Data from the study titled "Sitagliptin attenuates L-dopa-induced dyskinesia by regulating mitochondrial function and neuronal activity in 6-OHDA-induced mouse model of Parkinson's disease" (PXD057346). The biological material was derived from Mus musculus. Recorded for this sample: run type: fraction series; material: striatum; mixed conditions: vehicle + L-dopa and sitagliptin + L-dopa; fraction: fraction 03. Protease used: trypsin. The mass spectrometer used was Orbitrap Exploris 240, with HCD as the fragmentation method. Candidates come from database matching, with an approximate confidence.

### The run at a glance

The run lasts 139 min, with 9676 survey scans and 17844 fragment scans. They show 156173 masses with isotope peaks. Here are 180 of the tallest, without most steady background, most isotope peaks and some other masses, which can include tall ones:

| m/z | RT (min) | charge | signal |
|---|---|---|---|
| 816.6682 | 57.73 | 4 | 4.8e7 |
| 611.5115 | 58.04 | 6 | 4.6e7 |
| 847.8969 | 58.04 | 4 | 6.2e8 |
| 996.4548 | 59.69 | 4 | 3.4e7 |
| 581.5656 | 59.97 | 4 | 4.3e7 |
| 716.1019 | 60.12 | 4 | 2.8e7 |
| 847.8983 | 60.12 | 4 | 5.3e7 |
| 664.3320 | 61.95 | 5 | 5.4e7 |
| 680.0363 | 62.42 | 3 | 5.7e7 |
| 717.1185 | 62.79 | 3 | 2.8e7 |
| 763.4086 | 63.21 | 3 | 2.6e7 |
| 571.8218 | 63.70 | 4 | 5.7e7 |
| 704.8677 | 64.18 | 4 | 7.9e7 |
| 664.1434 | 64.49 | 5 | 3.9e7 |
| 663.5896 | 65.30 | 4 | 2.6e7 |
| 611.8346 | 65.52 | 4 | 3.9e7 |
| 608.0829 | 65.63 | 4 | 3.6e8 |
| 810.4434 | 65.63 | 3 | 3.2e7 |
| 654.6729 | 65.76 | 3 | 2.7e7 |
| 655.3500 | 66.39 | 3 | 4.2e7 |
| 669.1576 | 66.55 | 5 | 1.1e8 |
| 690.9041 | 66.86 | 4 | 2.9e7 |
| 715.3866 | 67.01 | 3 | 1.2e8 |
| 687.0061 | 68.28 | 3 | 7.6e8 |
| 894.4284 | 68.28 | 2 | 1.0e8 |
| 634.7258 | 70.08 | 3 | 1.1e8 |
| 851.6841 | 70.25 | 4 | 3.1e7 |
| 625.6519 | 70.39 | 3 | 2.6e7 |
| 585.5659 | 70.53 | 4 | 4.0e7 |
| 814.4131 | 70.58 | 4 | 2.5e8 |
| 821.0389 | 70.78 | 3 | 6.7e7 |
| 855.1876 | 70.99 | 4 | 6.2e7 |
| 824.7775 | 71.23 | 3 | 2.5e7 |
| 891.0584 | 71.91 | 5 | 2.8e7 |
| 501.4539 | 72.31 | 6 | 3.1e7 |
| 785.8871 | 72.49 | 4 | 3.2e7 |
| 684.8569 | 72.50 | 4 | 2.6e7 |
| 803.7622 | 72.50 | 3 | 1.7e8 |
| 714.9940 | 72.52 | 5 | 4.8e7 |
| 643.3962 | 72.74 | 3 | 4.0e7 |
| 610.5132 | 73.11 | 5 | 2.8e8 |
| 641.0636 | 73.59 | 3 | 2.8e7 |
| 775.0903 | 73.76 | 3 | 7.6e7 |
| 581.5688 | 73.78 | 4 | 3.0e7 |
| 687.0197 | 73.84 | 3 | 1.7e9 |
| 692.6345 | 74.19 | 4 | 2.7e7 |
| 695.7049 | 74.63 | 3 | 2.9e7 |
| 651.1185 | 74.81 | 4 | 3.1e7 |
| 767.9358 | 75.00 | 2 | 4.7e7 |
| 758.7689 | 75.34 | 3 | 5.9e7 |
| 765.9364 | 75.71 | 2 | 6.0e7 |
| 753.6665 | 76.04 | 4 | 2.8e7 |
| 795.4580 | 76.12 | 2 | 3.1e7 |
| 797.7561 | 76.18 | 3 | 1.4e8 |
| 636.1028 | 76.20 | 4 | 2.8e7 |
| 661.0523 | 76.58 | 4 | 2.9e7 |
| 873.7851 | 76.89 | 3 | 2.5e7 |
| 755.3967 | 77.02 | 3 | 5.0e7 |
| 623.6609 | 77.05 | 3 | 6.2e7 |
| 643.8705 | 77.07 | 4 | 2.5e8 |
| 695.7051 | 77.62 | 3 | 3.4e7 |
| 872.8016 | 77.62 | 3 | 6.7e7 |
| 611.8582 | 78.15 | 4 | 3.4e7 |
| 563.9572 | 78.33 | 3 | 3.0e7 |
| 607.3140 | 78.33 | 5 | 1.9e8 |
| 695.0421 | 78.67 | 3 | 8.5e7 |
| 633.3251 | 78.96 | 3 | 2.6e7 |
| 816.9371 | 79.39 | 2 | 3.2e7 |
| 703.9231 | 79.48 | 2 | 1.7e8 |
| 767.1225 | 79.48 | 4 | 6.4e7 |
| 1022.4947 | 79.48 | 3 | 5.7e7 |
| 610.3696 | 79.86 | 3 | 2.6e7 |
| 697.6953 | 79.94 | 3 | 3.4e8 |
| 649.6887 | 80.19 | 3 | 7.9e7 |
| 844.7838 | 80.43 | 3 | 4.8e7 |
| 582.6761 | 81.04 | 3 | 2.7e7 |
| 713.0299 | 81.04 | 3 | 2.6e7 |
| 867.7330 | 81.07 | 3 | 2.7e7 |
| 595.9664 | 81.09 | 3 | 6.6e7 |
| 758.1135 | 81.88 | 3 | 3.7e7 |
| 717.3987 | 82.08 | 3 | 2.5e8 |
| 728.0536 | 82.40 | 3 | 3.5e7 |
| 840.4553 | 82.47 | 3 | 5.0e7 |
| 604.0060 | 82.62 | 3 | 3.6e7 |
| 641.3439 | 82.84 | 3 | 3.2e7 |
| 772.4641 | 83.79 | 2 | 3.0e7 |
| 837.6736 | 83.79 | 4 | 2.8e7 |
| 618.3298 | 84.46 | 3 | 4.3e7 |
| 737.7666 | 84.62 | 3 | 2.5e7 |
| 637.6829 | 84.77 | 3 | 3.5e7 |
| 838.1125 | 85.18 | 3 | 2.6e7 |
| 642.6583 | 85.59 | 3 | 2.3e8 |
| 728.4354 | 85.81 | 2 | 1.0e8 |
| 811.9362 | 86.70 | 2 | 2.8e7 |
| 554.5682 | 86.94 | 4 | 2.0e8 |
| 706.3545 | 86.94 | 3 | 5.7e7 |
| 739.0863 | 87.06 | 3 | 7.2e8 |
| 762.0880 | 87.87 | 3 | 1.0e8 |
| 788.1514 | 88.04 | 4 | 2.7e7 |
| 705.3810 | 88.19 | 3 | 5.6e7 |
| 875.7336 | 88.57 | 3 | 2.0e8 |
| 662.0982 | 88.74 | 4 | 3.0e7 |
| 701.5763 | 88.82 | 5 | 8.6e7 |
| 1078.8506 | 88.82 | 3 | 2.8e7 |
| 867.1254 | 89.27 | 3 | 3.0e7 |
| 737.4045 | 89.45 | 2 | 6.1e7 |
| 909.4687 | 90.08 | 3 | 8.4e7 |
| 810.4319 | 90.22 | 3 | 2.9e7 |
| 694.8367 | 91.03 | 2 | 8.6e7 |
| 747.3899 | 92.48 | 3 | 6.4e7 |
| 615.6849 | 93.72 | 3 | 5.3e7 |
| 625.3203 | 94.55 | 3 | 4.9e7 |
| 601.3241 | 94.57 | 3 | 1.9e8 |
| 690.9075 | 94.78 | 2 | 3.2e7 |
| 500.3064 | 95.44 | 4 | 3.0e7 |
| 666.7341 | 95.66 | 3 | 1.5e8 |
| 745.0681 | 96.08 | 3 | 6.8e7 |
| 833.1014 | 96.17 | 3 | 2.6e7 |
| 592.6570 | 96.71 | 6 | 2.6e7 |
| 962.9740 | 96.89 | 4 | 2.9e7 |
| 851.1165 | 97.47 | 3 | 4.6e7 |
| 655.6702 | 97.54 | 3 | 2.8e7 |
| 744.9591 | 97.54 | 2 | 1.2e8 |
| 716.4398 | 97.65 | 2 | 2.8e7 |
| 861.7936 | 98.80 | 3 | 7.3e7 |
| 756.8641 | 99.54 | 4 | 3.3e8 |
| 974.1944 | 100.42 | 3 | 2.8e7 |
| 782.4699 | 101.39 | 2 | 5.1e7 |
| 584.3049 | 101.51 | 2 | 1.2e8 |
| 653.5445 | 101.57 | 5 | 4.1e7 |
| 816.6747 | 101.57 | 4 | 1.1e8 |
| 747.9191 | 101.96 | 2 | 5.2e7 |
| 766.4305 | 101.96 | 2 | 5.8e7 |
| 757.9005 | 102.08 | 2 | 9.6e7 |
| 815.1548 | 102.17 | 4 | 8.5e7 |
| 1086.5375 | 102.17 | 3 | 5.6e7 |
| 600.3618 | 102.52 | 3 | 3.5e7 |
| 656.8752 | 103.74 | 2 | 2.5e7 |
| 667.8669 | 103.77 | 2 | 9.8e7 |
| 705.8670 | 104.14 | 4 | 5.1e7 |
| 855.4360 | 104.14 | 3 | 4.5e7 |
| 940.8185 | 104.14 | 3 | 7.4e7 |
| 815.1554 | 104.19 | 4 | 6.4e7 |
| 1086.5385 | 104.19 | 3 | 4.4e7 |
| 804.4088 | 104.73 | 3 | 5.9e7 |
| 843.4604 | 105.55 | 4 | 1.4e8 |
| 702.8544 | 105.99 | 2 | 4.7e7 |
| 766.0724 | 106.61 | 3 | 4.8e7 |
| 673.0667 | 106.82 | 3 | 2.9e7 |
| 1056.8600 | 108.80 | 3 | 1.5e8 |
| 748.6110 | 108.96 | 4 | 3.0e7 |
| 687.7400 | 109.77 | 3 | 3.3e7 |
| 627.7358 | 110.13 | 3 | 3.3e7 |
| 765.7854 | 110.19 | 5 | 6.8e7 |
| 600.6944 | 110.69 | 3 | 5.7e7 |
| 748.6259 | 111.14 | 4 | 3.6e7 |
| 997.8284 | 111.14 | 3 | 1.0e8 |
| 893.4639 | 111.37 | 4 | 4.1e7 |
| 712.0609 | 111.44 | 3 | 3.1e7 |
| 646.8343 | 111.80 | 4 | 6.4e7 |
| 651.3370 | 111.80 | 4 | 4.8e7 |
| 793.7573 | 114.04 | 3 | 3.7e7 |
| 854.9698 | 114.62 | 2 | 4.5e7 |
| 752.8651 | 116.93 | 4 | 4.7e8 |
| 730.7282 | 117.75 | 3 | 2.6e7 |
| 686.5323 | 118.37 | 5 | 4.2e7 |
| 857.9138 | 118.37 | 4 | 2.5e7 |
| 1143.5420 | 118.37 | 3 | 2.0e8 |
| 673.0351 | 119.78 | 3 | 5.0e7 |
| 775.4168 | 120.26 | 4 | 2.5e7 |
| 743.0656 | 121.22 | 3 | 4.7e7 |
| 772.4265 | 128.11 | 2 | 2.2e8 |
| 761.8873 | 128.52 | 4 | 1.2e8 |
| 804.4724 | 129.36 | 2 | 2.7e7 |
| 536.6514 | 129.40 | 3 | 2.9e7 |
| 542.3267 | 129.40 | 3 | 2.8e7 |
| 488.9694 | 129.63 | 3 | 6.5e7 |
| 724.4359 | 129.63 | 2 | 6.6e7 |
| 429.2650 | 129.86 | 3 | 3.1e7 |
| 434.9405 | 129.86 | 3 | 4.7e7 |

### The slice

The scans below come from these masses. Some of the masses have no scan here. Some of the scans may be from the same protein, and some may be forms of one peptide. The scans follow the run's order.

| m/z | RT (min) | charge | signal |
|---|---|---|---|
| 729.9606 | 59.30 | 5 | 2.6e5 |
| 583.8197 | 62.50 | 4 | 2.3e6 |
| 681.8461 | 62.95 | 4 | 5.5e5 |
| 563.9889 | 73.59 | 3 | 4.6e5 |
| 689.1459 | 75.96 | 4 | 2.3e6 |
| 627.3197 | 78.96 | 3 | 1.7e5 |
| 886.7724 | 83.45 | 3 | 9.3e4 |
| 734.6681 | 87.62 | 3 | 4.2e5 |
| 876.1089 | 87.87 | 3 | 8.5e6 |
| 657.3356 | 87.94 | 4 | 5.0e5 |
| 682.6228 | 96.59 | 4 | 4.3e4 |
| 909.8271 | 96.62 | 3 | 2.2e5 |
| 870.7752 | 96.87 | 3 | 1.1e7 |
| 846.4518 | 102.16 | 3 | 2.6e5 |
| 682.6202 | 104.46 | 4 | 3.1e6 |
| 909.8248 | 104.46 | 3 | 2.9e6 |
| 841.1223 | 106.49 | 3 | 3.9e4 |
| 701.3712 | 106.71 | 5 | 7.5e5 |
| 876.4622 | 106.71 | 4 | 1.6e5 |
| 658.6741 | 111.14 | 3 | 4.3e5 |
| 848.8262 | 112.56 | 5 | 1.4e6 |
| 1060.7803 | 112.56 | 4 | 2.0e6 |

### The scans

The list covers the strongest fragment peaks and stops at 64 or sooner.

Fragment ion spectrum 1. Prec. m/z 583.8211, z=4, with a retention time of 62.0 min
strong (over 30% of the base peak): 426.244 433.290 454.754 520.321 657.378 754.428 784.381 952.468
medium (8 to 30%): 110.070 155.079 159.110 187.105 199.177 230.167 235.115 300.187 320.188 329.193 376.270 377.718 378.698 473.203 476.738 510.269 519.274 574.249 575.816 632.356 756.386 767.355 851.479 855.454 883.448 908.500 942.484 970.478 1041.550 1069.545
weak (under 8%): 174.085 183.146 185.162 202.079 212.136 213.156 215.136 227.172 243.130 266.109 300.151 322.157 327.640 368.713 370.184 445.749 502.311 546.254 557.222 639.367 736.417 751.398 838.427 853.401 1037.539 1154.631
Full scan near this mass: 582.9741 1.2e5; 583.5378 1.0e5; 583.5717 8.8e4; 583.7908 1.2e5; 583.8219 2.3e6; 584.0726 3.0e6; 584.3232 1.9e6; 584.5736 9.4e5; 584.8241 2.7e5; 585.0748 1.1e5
Labelled peaks: 110.07 is immonium H | 155.08 is internal-GP | 159.11 is internal-VS-CO | 174.09 is a2 | 185.16 is internal-LV-CO | 187.11 is internal-VS | 199.18 is internal-LL-CO | 202.08 is b2 | 213.16 is internal-LV | 215.14 is internal-LE-CO | 227.17 is internal-LL | 230.17 is intact tag | 235.12 is internal-PH | 243.13 is internal-LE | 300.15 is internal-LEG | 300.19 is internal-LVS | 320.19 is y4-H2O(2+) | 327.64 is b6-NH3(2+) | 329.19 is y4(2+) | 368.71 is y5-H2O(2+) | 376.27 is y1 | 377.72 is y5(2+) | 426.24 is y6(2+) | 433.29 is y2 | 445.75 is y7-H2O(2+) | 454.75 is y7(2+) | 473.20 is b4 | 476.74 is b9-H2O(2+) | 502.31 is y3-H2O | 510.27 is y8-H2O(2+) | 519.27 is y8(2+) | 520.32 is y3 | 546.25 is a5 | 557.22 is b5-NH3 | 574.25 is b5 | 575.82 is y9(2+) | 632.36 is y10(2+) | 639.37 is y4-H2O | 657.38 is y4 | 736.42 is y5-H2O | 754.43 is y5 | 756.39 is a7 | 767.36 is b7-NH3 | 784.38 is b7 | 851.48 is y6 | 855.45 is a8 | 883.45 is b8 | 908.50 is y7 | 942.48 is a9 | 952.47 is b9-H2O | 970.48 is b9 | 1037.54 is y8 | 1041.55 is a10 | 1069.55 is b10
Interpretation: NSDRTPLVSVLLEGPPHSGK[TMT6plex] (90%)

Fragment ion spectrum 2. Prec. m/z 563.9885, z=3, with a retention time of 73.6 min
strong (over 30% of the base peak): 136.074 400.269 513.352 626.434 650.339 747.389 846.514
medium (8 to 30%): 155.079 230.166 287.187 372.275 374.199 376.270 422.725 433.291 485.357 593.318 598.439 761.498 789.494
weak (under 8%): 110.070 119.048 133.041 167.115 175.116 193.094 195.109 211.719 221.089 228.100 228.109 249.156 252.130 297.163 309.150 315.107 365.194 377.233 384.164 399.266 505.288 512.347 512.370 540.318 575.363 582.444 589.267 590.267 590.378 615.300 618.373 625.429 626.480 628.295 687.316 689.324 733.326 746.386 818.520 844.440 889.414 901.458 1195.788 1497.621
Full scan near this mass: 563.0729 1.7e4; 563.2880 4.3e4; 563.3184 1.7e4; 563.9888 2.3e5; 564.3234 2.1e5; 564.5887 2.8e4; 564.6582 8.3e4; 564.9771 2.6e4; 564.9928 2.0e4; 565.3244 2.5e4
Labelled peaks: 133.04 is immonium C(cam) | 136.07 is immonium Y | 155.08 is internal-GP | 167.12 is internal-PP-CO | 193.09 is internal-YG-CO | 195.11 is internal-PP | 221.09 is internal-YG | 230.17 is intact tag | 252.13 is internal-GPP | 287.19 is b1 | 297.16 is y3(2+) | 309.15 is internal-GPPG | 315.11 is internal-PGC[Carbamidomethyl] | 372.28 is a2 | 374.20 is y5(2+) | 376.27 is y1 | 400.27 is b2 | 422.73 is y6(2+) | 433.29 is y2 | 485.36 is a3 | 513.35 is b3 | 593.32 is y3 | 598.44 is a4 | 626.43 is b4 | 650.34 is y4 | 747.39 is y5 | 761.50 is a5 | 789.49 is b5 | 818.52 is a6 | 844.44 is y6 | 846.51 is b6 | 901.46 is y7
Interpretation: [TMT6plex]-GILLYGPPGC[Carbamidomethyl]GK[TMT6plex] (99%)

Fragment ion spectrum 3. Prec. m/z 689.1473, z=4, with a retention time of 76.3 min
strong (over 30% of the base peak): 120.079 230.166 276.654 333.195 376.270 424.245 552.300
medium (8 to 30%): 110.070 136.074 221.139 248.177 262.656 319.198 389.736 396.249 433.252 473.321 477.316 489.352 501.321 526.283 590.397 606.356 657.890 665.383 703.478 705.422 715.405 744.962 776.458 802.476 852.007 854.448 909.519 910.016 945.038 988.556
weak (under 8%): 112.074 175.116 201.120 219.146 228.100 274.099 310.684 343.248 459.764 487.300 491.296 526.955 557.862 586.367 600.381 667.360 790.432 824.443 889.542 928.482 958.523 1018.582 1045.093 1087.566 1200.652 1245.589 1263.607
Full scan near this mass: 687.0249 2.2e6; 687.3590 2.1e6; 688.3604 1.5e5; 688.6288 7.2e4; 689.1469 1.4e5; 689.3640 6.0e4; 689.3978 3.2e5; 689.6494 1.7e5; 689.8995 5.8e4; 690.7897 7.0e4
Labelled peaks: 110.07 is immonium H | 201.12 is internal-LS | 230.17 is intact tag | 274.10 is internal-SAD | 276.65 is b3(2+) | 333.20 is b4(2+) | 376.27 is y1 | 389.74 is b5(2+) | 396.25 is a2 | 424.25 is b2 | 433.25 is b6(2+) | 459.76 is b7-H2O(2+) | 477.32 is y2 | 487.30 is internal-K[TMT6plex]E | 526.28 is b8(2+) | 552.30 is b3 | 586.37 is internal-DIK[TMT6plex] | 600.38 is internal-IK[TMT6plex]E | 606.36 is y3 | 665.38 is b4 | 705.42 is y4 | 715.41 is internal-DIK[TMT6plex]E | 744.96 is y9(2+) | 776.46 is y5 | 802.48 is y10(2+) | 852.01 is y11(2+) | 889.54 is y6 | 909.52 is y12(2+) | 910.02 is y12(2+) iso1 | 945.04 is y13(2+) | 988.56 is y14(2+) | 1018.58 is y7 | 1045.09 is y15(2+)
Interpretation: [TMT6plex]-GHQLLSADVDIK[TMT6plex]ELAVETK[TMT6plex] (99%)

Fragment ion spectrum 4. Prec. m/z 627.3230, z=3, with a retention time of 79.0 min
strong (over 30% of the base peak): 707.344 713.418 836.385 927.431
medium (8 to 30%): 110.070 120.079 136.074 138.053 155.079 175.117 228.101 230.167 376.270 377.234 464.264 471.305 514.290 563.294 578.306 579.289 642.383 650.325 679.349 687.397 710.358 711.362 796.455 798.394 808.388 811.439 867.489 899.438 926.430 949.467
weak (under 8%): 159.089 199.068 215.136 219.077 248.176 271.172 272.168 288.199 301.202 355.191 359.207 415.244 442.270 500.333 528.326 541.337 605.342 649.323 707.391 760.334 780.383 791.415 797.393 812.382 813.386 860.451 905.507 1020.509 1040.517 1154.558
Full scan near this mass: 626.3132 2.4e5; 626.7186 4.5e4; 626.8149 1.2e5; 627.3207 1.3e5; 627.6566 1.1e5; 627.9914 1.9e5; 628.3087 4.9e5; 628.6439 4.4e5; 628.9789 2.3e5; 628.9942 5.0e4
Labelled peaks: 120.08 is immonium F | 155.08 is internal-T[Dehydrated]A | 175.12 is y1 | 219.08 is internal-AM[Oxidation] | 230.17 is intact tag | 271.17 is y5(2+) | 288.20 is y2 | 355.19 is internal-ATVT[Dehydrated] | 377.23 is b1 | 442.27 is y4 | 464.26 is b2 | 541.34 is y5 | 578.31 is b3 | 642.38 is y6 | 679.35 is a4 | 707.34 is b4 | 713.42 is y7 | 796.46 is y8-CH4SO | 808.39 is a5 | 836.39 is b5 | 860.45 is y8 | 867.49 is y9-CH4SO | 949.47 is b6 | 1020.51 is b7
Interpretation: [TMT6plex]-FSNEEIAM[Oxidation]ATVT[Dehydrated]ALR (80%); alternatively [TMT6plex]-FSNEEIAM[Oxidation]AT[Dehydrated]VTALR (5%)

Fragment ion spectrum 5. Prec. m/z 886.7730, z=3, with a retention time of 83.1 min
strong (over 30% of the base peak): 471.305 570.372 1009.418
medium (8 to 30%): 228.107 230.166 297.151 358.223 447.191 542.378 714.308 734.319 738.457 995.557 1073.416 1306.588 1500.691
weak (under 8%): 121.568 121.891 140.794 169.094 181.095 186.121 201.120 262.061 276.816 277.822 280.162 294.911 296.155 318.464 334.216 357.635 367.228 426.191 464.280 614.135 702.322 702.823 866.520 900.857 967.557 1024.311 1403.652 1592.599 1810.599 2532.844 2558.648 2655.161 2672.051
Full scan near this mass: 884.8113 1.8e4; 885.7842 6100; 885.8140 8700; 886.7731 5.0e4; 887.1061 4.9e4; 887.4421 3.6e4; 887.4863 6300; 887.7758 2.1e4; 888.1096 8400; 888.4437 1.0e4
Labelled peaks: 169.09 is internal-PA | 201.12 is internal-TV | 230.17 is intact tag | 296.16 is internal-PPT | 297.15 is internal-PAQ | 358.22 is b2 | 426.19 is internal-PAQE | 447.19 is y3-NH3 | 471.31 is b3 | 542.38 is a4 | 570.37 is b4 | 702.32 is y12-CH4SO(2+) | 702.82 is y12-CH4SO(2+) iso1 | 714.31 is y5 | 734.32 is y12(2+) | 738.46 is b6 | 866.52 is b7 | 967.56 is a8 | 995.56 is b8 | 1009.42 is y8-CH4SO | 1073.42 is y8 | 1306.59 is y11-CH4SO | 1500.69 is y13-CH4SO
Interpretation: [TMT6plex]-GAIVPAQEVPPPTVPM[Oxidation]DYSW[Dioxidation]AR (35%)

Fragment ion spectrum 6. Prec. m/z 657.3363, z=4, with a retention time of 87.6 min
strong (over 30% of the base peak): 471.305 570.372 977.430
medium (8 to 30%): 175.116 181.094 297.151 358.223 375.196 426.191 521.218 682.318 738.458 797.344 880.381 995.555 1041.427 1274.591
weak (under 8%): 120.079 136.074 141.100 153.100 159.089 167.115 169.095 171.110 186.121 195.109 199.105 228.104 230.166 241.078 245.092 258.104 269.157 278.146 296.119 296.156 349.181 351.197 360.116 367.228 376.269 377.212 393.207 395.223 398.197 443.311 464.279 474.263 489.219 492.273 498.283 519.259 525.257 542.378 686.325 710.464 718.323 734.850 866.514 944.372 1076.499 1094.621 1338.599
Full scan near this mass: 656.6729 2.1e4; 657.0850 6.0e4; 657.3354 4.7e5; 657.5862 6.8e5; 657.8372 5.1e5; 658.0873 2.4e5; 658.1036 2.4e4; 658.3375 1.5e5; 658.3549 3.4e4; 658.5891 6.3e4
Labelled peaks: 136.07 is immonium Y | 141.10 is internal-PA-CO | 159.09 is immonium W | 167.12 is internal-PP-CO | 169.10 is internal-PA | 171.11 is internal-PT-CO | 175.12 is y1 | 181.09 is internal-PT-H2O | 195.11 is internal-PP | 199.11 is internal-PT | 230.17 is intact tag | 245.09 is internal-PM[Oxidation] | 258.10 is internal-QE | 278.15 is internal-PPT-H2O | 296.16 is internal-PPT | 297.15 is internal-PAQ | 358.22 is b2 | 360.12 is internal-PM[Oxidation]D | 393.21 is internal-PPPT | 395.22 is internal-PPTV | 426.19 is internal-PAQE | 443.31 is a3 | 471.31 is b3 | 489.22 is y8-CH4SO(2+) | 492.27 is internal-PPPTV | 519.26 is y4 | 521.22 is y8(2+) | 525.26 is internal-PAQEV | 542.38 is a4 | 570.37 is b4 | 682.32 is y5 | 686.33 is y12-CH4SO(2+) | 710.46 is a6 | 718.32 is y12(2+) | 738.46 is b6 | 797.34 is y6 | 866.51 is b7 | 880.38 is y7-CH4SO | 944.37 is y7 | 977.43 is y8-CH4SO | 995.56 is b8 | 1041.43 is y8 | 1076.50 is y9-CH4SO | 1094.62 is b9 | 1274.59 is y11-CH4SO | 1338.60 is y11
Interpretation: [TMT6plex]-GAIVPAQEVPPPTVPM[Oxidation]DYSWAR (99%)

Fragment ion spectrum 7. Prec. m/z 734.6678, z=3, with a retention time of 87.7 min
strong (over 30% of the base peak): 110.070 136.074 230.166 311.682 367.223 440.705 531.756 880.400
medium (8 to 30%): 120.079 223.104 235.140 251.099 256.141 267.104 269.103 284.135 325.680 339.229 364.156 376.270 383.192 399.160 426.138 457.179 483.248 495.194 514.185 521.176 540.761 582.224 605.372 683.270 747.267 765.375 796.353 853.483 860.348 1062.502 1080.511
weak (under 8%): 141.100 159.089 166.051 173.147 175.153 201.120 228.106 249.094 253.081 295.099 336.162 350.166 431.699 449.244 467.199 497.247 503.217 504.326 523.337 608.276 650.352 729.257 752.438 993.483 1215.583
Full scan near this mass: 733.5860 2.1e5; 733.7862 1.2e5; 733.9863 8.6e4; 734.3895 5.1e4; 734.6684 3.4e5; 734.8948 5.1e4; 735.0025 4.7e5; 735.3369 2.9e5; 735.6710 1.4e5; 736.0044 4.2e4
Labelled peaks: 110.07 is immonium H | 136.07 is immonium Y | 159.09 is immonium W | 166.05 is y1 | 201.12 is internal-IS | 223.10 is internal-SY-CO | 230.17 is intact tag | 249.09 is internal-EH-H2O | 251.10 is internal-SY | 253.08 is y2 | 256.14 is internal-PW-CO | 267.10 is internal-EH | 269.10 is internal-HM | 284.14 is internal-PW | 325.68 is b3(2+) | 339.23 is a1 | 350.17 is internal-SYV | 364.16 is internal-PEH | 367.22 is b1 | 383.19 is b4(2+) | 399.16 is internal-PWD | 431.70 is b5-H2O(2+) | 440.71 is b5(2+) | 457.18 is y4-CH4SO | 495.19 is internal-PEHM | 497.25 is b6(2+) | 514.19 is internal-PWDD | 521.18 is y4 | 531.76 is b7-H2O(2+) | 540.76 is b7(2+) | 582.22 is internal-PEHMS | 650.35 is b3 | 683.27 is y6-CH4SO | 729.26 is y6-H2O | 747.27 is y6 | 765.38 is b4 | 796.35 is y7-CH4SO | 860.35 is y7 | 880.40 is b5 | 993.48 is b6 | 1062.50 is b7-H2O | 1080.51 is b7
Interpretation: [TMT6plex]-HPWDDISYVLPEHMSM[Oxidation] (95%)

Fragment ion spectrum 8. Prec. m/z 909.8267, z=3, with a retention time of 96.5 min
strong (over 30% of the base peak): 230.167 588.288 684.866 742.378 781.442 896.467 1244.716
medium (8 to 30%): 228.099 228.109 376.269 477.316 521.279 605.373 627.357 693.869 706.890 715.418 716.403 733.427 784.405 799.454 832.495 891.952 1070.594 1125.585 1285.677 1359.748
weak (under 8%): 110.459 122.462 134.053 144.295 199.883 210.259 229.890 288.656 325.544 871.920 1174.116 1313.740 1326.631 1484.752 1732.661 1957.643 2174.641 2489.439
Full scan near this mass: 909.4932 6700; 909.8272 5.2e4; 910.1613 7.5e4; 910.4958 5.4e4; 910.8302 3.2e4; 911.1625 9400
Labelled peaks: 230.17 is intact tag | 376.27 is y1 | 477.32 is y2 | 521.28 is b7(2+) | 588.29 is b3 | 605.37 is y3 | 627.36 is b9(2+) | 684.87 is b10(2+) | 715.42 is y4-H2O | 716.40 is y4-NH3 | 733.43 is y4 | 742.38 is b11(2+) | 784.41 is b5 | 832.50 is y5 | 891.95 is b14(2+) | 1070.59 is y17(2+) | 1244.72 is y9 | 1359.75 is y10
Interpretation: [TMT6plex]-WGDPVTRVLDDGELLVQQTK[TMT6plex] (99%)

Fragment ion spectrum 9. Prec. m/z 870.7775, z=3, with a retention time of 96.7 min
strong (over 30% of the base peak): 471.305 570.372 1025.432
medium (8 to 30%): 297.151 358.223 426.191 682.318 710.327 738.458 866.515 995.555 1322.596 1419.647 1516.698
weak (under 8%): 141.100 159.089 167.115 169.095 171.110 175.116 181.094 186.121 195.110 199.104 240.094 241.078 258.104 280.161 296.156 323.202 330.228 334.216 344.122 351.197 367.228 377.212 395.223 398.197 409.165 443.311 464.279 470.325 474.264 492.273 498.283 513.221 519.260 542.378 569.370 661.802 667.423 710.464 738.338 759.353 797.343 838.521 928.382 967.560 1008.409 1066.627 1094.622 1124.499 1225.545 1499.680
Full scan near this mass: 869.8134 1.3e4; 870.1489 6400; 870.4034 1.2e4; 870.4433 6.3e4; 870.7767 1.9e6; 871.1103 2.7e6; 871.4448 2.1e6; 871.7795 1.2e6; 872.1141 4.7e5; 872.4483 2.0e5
Against scan 6, the neutral mass is about 16.01 Da lighter. The peaks in common include scan 6's b6, b7, b8, b9, y1, y4, y5 and y6. Shifted by that mass, divided by the ion's charge: that scan's y7 to 928.38, y8 to 1025.43, y8(2+) to 513.22, y11 to 1322.60, y12(2+) to 710.33.
Labelled peaks: 141.10 is internal-PA-CO | 159.09 is immonium W | 167.12 is internal-PP-CO | 169.10 is internal-PA | 171.11 is internal-PT-CO | 175.12 is y1 | 181.09 is internal-PT-H2O | 195.11 is internal-PP | 199.10 is internal-PT | 240.09 is internal-QE-H2O | 258.10 is internal-QE | 296.16 is internal-PPT | 297.15 is internal-PAQ | 330.23 is a2 | 344.12 is internal-PMD | 358.22 is b2 | 395.22 is internal-PPTV | 426.19 is internal-PAQE | 443.31 is a3 | 471.31 is b3 | 492.27 is internal-PPPTV | 513.22 is y8(2+) | 519.26 is y4 | 542.38 is a4 | 570.37 is b4 | 661.80 is y11(2+) | 667.42 is b5 | 682.32 is y5 | 710.33 is y12(2+) | 710.46 is a6 | 738.46 is b6 | 797.34 is y6 | 838.52 is a7 | 866.52 is b7 | 928.38 is y7 | 967.56 is a8 | 995.56 is b8 | 1008.41 is y8-NH3 | 1025.43 is y8 | 1066.63 is a9 | 1094.62 is b9 | 1124.50 is y9 | 1225.55 is y10 | 1322.60 is y11 | 1419.65 is y12 | 1499.68 is y13-NH3 | 1516.70 is y13
Interpretation: [TMT6plex]-GAIVPAQEVPPPTVPMDYSWAR (99%)

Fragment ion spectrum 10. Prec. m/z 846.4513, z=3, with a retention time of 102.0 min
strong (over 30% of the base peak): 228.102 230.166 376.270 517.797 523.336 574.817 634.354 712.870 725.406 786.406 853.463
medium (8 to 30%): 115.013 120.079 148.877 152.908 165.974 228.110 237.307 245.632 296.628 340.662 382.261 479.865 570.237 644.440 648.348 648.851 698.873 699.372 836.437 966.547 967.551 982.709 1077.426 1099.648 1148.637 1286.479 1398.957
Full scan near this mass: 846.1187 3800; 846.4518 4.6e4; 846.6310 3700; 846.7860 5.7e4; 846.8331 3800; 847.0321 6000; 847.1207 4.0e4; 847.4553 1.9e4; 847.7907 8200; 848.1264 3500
Labelled peaks: 120.08 is immonium F | 230.17 is intact tag | 376.27 is y1 | 517.80 is b5(2+) | 523.34 is y2 | 574.82 is b6(2+) | 644.44 is b2 | 648.35 is b7(2+) | 648.85 is b7(2+) iso1 | 712.87 is b8(2+) | 725.41 is y3 | 786.41 is b9(2+) | 836.44 is y4-NH3 | 853.46 is y4 | 966.55 is y5 | 1148.64 is b6
Interpretation: [TMT6plex]-GK[TMT6plex]FQDNFEFIQW[Oxidation]FK[TMT6plex] (90%)

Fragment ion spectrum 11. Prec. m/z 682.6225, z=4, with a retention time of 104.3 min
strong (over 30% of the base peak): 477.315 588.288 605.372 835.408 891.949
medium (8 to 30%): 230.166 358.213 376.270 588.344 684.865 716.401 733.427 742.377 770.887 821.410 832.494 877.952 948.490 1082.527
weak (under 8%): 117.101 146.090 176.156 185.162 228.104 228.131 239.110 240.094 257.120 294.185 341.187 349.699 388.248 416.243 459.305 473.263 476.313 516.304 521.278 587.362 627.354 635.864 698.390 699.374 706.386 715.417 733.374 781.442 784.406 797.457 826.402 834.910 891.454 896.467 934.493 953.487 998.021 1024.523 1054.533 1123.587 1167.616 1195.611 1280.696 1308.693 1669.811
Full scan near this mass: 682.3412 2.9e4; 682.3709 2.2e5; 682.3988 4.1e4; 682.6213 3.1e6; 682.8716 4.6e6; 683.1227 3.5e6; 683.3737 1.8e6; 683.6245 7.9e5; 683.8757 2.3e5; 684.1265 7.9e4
Same neutral mass as scan 8, in a different charge state, but 8 min later. The peaks in common include that scan's b10(2+), b11(2+), b14(2+), y1, y2, y3, y4 and y5.
Labelled peaks: 228.13 is internal-VQ | 230.17 is intact tag | 257.12 is internal-QQ | 294.19 is y3-H2O(2+) | 358.21 is y4-H2O(2+) | 376.27 is y1 | 388.25 is a1 | 416.24 is b1 | 459.31 is y2-H2O | 473.26 is b2 | 477.32 is y2 | 521.28 is b7(2+) | 587.36 is y3-H2O | 588.29 is b3 | 588.34 is y3-NH3 | 605.37 is y3 | 627.35 is b9(2+) | 684.87 is b10(2+) | 715.42 is y4-H2O | 716.40 is y4-NH3 | 733.37 is b11-H2O(2+) | 733.43 is y4 | 742.38 is b11(2+) | 770.89 is b12(2+) | 784.41 is b5 | 826.40 is b13-H2O(2+) | 832.49 is y5 | 835.41 is b13(2+) | 891.95 is b14(2+) | 948.49 is b15(2+) | 998.02 is b16(2+) | 1024.52 is b7-NH3 | 1123.59 is b8-NH3 | 1669.81 is b13
Interpretation: [TMT6plex]-WGDPVTRVLDDGELLVQQTK[TMT6plex] (99%)

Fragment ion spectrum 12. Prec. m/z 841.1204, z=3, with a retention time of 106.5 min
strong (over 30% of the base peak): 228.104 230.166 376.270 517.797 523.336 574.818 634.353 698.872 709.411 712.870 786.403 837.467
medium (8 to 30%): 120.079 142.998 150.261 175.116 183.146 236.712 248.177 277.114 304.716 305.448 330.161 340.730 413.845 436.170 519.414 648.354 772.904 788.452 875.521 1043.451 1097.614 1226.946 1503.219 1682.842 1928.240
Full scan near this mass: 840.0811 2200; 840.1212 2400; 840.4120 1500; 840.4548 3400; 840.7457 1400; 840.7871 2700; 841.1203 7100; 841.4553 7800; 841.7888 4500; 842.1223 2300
Compared with scan 10, this peptide measures about 15.99 Da lighter. The peaks in common include that scan's b5(2+), b6(2+), b7(2+), b8(2+), b9(2+), y1 and y2. Moved by the same mass: that scan's y3 to 709.41, y4 to 837.47.
Labelled peaks: 120.08 is immonium F | 230.17 is intact tag | 277.11 is internal-FE | 376.27 is y1 | 517.80 is b5(2+) | 523.34 is y2 | 574.82 is b6(2+) | 648.35 is b7(2+) | 709.41 is y3 | 712.87 is b8(2+) | 786.40 is b9(2+) | 837.47 is y4 | 1097.61 is y6
Interpretation: [TMT6plex]-GK[TMT6plex]FQDNFEFIQWFK[TMT6plex] (99%)

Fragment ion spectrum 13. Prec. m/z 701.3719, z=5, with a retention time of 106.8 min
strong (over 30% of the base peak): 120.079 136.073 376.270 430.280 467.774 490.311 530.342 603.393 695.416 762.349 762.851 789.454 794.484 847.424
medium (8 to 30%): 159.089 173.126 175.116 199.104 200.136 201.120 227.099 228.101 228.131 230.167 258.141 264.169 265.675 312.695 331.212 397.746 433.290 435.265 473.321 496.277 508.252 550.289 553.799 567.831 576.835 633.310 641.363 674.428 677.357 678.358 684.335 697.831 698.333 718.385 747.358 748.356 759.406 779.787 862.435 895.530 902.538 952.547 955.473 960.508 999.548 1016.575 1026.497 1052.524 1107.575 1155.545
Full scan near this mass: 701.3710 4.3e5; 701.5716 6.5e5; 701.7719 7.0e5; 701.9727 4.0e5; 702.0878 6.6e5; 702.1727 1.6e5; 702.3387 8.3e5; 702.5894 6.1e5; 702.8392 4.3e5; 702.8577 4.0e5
Labelled peaks: 120.08 is immonium F | 230.17 is intact tag | 258.14 is internal-VTG | 331.21 is b1 | 376.27 is y1 | 430.28 is b2 | 490.31 is y2 | 603.39 is y3 | 674.43 is y4 | 695.42 is b5 | 789.45 is y5 | 794.48 is b6 | 895.53 is b7 | 902.54 is y6 | 952.55 is b8 | 999.55 is y7-NH3 | 1016.58 is y7
Interpretation: [TMT6plex]-TVPPAVTGVTFLSGGQSEEEASINLN[Deamidated]AINK[TMT6plex] (90%)

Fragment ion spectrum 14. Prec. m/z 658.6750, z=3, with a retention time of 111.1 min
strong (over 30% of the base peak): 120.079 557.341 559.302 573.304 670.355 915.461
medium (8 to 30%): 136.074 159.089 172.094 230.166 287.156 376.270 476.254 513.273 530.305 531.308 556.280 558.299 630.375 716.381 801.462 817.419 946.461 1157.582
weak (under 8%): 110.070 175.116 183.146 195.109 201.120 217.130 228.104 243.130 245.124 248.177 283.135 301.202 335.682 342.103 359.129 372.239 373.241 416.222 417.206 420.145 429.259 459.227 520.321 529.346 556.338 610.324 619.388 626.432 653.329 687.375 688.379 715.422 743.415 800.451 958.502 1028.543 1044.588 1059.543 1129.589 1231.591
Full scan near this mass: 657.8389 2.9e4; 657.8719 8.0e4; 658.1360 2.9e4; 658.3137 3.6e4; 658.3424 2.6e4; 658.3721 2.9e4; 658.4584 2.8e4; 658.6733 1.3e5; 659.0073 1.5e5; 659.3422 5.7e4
Labelled peaks: 120.08 is immonium F | 159.09 is immonium W | 175.12 is y1 | 195.11 is internal-PP | 217.13 is internal-FP-CO | 230.17 is intact tag | 243.13 is internal-IE | 245.12 is internal-FP | 287.16 is y5(2+) | 335.68 is y6(2+) | 359.13 is internal-WGD | 459.23 is y4-NH3 | 476.25 is y4 | 529.35 is a2 | 556.28 is y5-NH3 | 557.34 is b2 | 573.30 is y5 | 653.33 is y6-NH3 | 670.36 is y6 | 715.42 is a3 | 743.42 is b3 | 817.42 is y7 | 915.46 is b5 | 946.46 is y8 | 1028.54 is b6 | 1059.54 is y9 | 1129.59 is a7 | 1157.58 is b7 | 1231.59 is y11
Interpretation: [TMT6plex]-VK[Succinyl]WGDIEFPPPFGR (90%)

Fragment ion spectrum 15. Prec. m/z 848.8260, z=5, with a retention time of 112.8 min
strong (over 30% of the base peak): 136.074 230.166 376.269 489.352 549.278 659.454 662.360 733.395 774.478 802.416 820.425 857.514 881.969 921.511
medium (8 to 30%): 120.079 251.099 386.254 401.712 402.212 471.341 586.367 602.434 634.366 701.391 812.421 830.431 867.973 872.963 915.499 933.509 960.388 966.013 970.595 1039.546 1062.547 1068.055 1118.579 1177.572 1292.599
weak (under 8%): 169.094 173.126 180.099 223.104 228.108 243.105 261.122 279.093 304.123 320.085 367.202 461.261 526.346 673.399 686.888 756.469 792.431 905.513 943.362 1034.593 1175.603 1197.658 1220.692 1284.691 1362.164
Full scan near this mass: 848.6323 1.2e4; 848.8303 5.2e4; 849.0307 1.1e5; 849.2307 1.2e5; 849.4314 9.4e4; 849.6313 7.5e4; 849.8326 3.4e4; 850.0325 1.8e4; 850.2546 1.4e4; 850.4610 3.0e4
Labelled peaks: 120.08 is immonium F | 136.07 is immonium Y | 169.09 is internal-PA | 223.10 is internal-SY-CO | 230.17 is intact tag | 243.11 is internal-NQ | 251.10 is internal-SY | 261.12 is internal-IM[Oxidation] | 279.09 is internal-DY | 320.09 is internal-M[Oxidation]N[Deamidated]G | 376.27 is y1 | 402.21 is b2 | 461.26 is y6(2+) | 471.34 is y2-H2O | 489.35 is y2 | 526.35 is internal-K[TMT6plex]PA | 549.28 is b3 | 586.37 is internal-DIK[TMT6plex] | 602.43 is y3 | 634.37 is a4 | 659.45 is y4 | 662.36 is b4 | 701.39 is internal-N[Deamidated]DIK[TMT6plex] | 733.40 is b5 | 774.48 is y5 | 792.43 is a6 | 802.42 is b6-H2O | 820.43 is b6 | 857.51 is y6-CH4SO | 872.96 is b12-H2O(2+) | 881.97 is b12(2+) | 905.51 is a7 | 915.50 is b7-H2O | 921.51 is y6 | 933.51 is b7 | 966.01 is b14(2+) | 970.60 is y7-CH4SO | 1034.59 is y7 | 1039.55 is b15(2+) | 1062.55 is b8 | 1068.06 is b16(2+) | 1118.58 is b17(2+) | 1175.60 is b18(2+) | 1177.57 is b9 | 1197.66 is y8 | 1220.69 is y9-CH4SO | 1284.69 is y9 | 1292.60 is b10
Interpretation: [TMT6plex]-GDFLASLEN[Deamidated]DIK[TMT6plex]PAFGTNQEDYASYIM[Oxidation]N[Deamidated]GIIK[TMT6plex] (99%)

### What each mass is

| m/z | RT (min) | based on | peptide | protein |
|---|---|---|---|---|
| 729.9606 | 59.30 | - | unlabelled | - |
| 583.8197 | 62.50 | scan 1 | NSDRTPLVSVLLEGPPHSGK[TMT6plex] | Nsf |
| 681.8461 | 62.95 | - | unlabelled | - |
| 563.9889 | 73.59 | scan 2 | [TMT6plex]-GILLYGPPGC[Carbamidomethyl]GK[TMT6plex] | Nsf |
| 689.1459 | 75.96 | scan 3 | [TMT6plex]-GHQLLSADVDIK[TMT6plex]ELAVETK[TMT6plex] | Nsf |
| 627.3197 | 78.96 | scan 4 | [TMT6plex]-FSNEEIAM[Oxidation]ATVT[Dehydrated]ALR (site uncertain) | Aldoa |
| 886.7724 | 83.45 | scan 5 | [TMT6plex]-GAIVPAQEVPPPTVPM[Oxidation]DYSW[Dioxidation]AR (only a guess) | Acly, if the peptide is right |
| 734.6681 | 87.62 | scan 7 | [TMT6plex]-HPWDDISYVLPEHMSM[Oxidation] | Acly |
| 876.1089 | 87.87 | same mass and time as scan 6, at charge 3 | [TMT6plex]-GAIVPAQEVPPPTVPM[Oxidation]DYSWAR | Acly |
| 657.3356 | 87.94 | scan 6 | [TMT6plex]-GAIVPAQEVPPPTVPM[Oxidation]DYSWAR | Acly |
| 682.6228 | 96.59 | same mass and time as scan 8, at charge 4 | [TMT6plex]-WGDPVTRVLDDGELLVQQTK[TMT6plex] | Nsf |
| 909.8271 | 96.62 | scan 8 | [TMT6plex]-WGDPVTRVLDDGELLVQQTK[TMT6plex] | Nsf |
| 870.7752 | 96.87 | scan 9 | [TMT6plex]-GAIVPAQEVPPPTVPMDYSWAR | Acly |
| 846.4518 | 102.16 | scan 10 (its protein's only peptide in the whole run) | [TMT6plex]-GK[TMT6plex]FQDNFEFIQW[Oxidation]FK[TMT6plex] | Mapre3 (rests on one peptide) |
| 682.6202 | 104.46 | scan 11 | [TMT6plex]-WGDPVTRVLDDGELLVQQTK[TMT6plex] | Nsf |
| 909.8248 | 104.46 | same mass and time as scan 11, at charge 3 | [TMT6plex]-WGDPVTRVLDDGELLVQQTK[TMT6plex] | Nsf |
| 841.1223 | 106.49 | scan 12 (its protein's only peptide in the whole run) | [TMT6plex]-GK[TMT6plex]FQDNFEFIQWFK[TMT6plex] | Mapre3 (rests on one peptide) |
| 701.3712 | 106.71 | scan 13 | [TMT6plex]-TVPPAVTGVTFLSGGQSEEEASINLN[Deamidated]AINK[TMT6plex] | Aldoa |
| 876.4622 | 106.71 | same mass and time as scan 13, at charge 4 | [TMT6plex]-TVPPAVTGVTFLSGGQSEEEASINLN[Deamidated]AINK[TMT6plex] | Aldoa |
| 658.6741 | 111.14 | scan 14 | [TMT6plex]-VK[Succinyl]WGDIEFPPPFGR | Acly |
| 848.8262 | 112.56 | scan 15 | [TMT6plex]-GDFLASLEN[Deamidated]DIK[TMT6plex]PAFGTNQEDYASYIM[Oxidation]N[Deamidated]GIIK[TMT6plex] | Nsf |
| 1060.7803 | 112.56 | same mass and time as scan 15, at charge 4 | [TMT6plex]-GDFLASLEN[Deamidated]DIK[TMT6plex]PAFGTNQEDYASYIM[Oxidation]N[Deamidated]GIIK[TMT6plex] | Nsf |

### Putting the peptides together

- Scans 1, 2, 3, 8, 11 and 15: 5 peptides of Vesicle-fusing ATPase (Nsf, P46460). These scans cover residues 255-266, 416-434 and 478-549 of its 744 residues.
- Scans 4 and 13: 2 peptides of Fructose-bisphosphate aldolase A (Aldoa, P05064). These scans cover residues 244-258 and 260-289 of its 364 residues.
- Scans 6, 7, 9 and 14: 3 peptides of ATP-citrate synthase (Acly, Q91V92). These scans cover residues 231-244, 798-819 and 1076-1091 of its 1091 residues. Scan 5 may belong here too.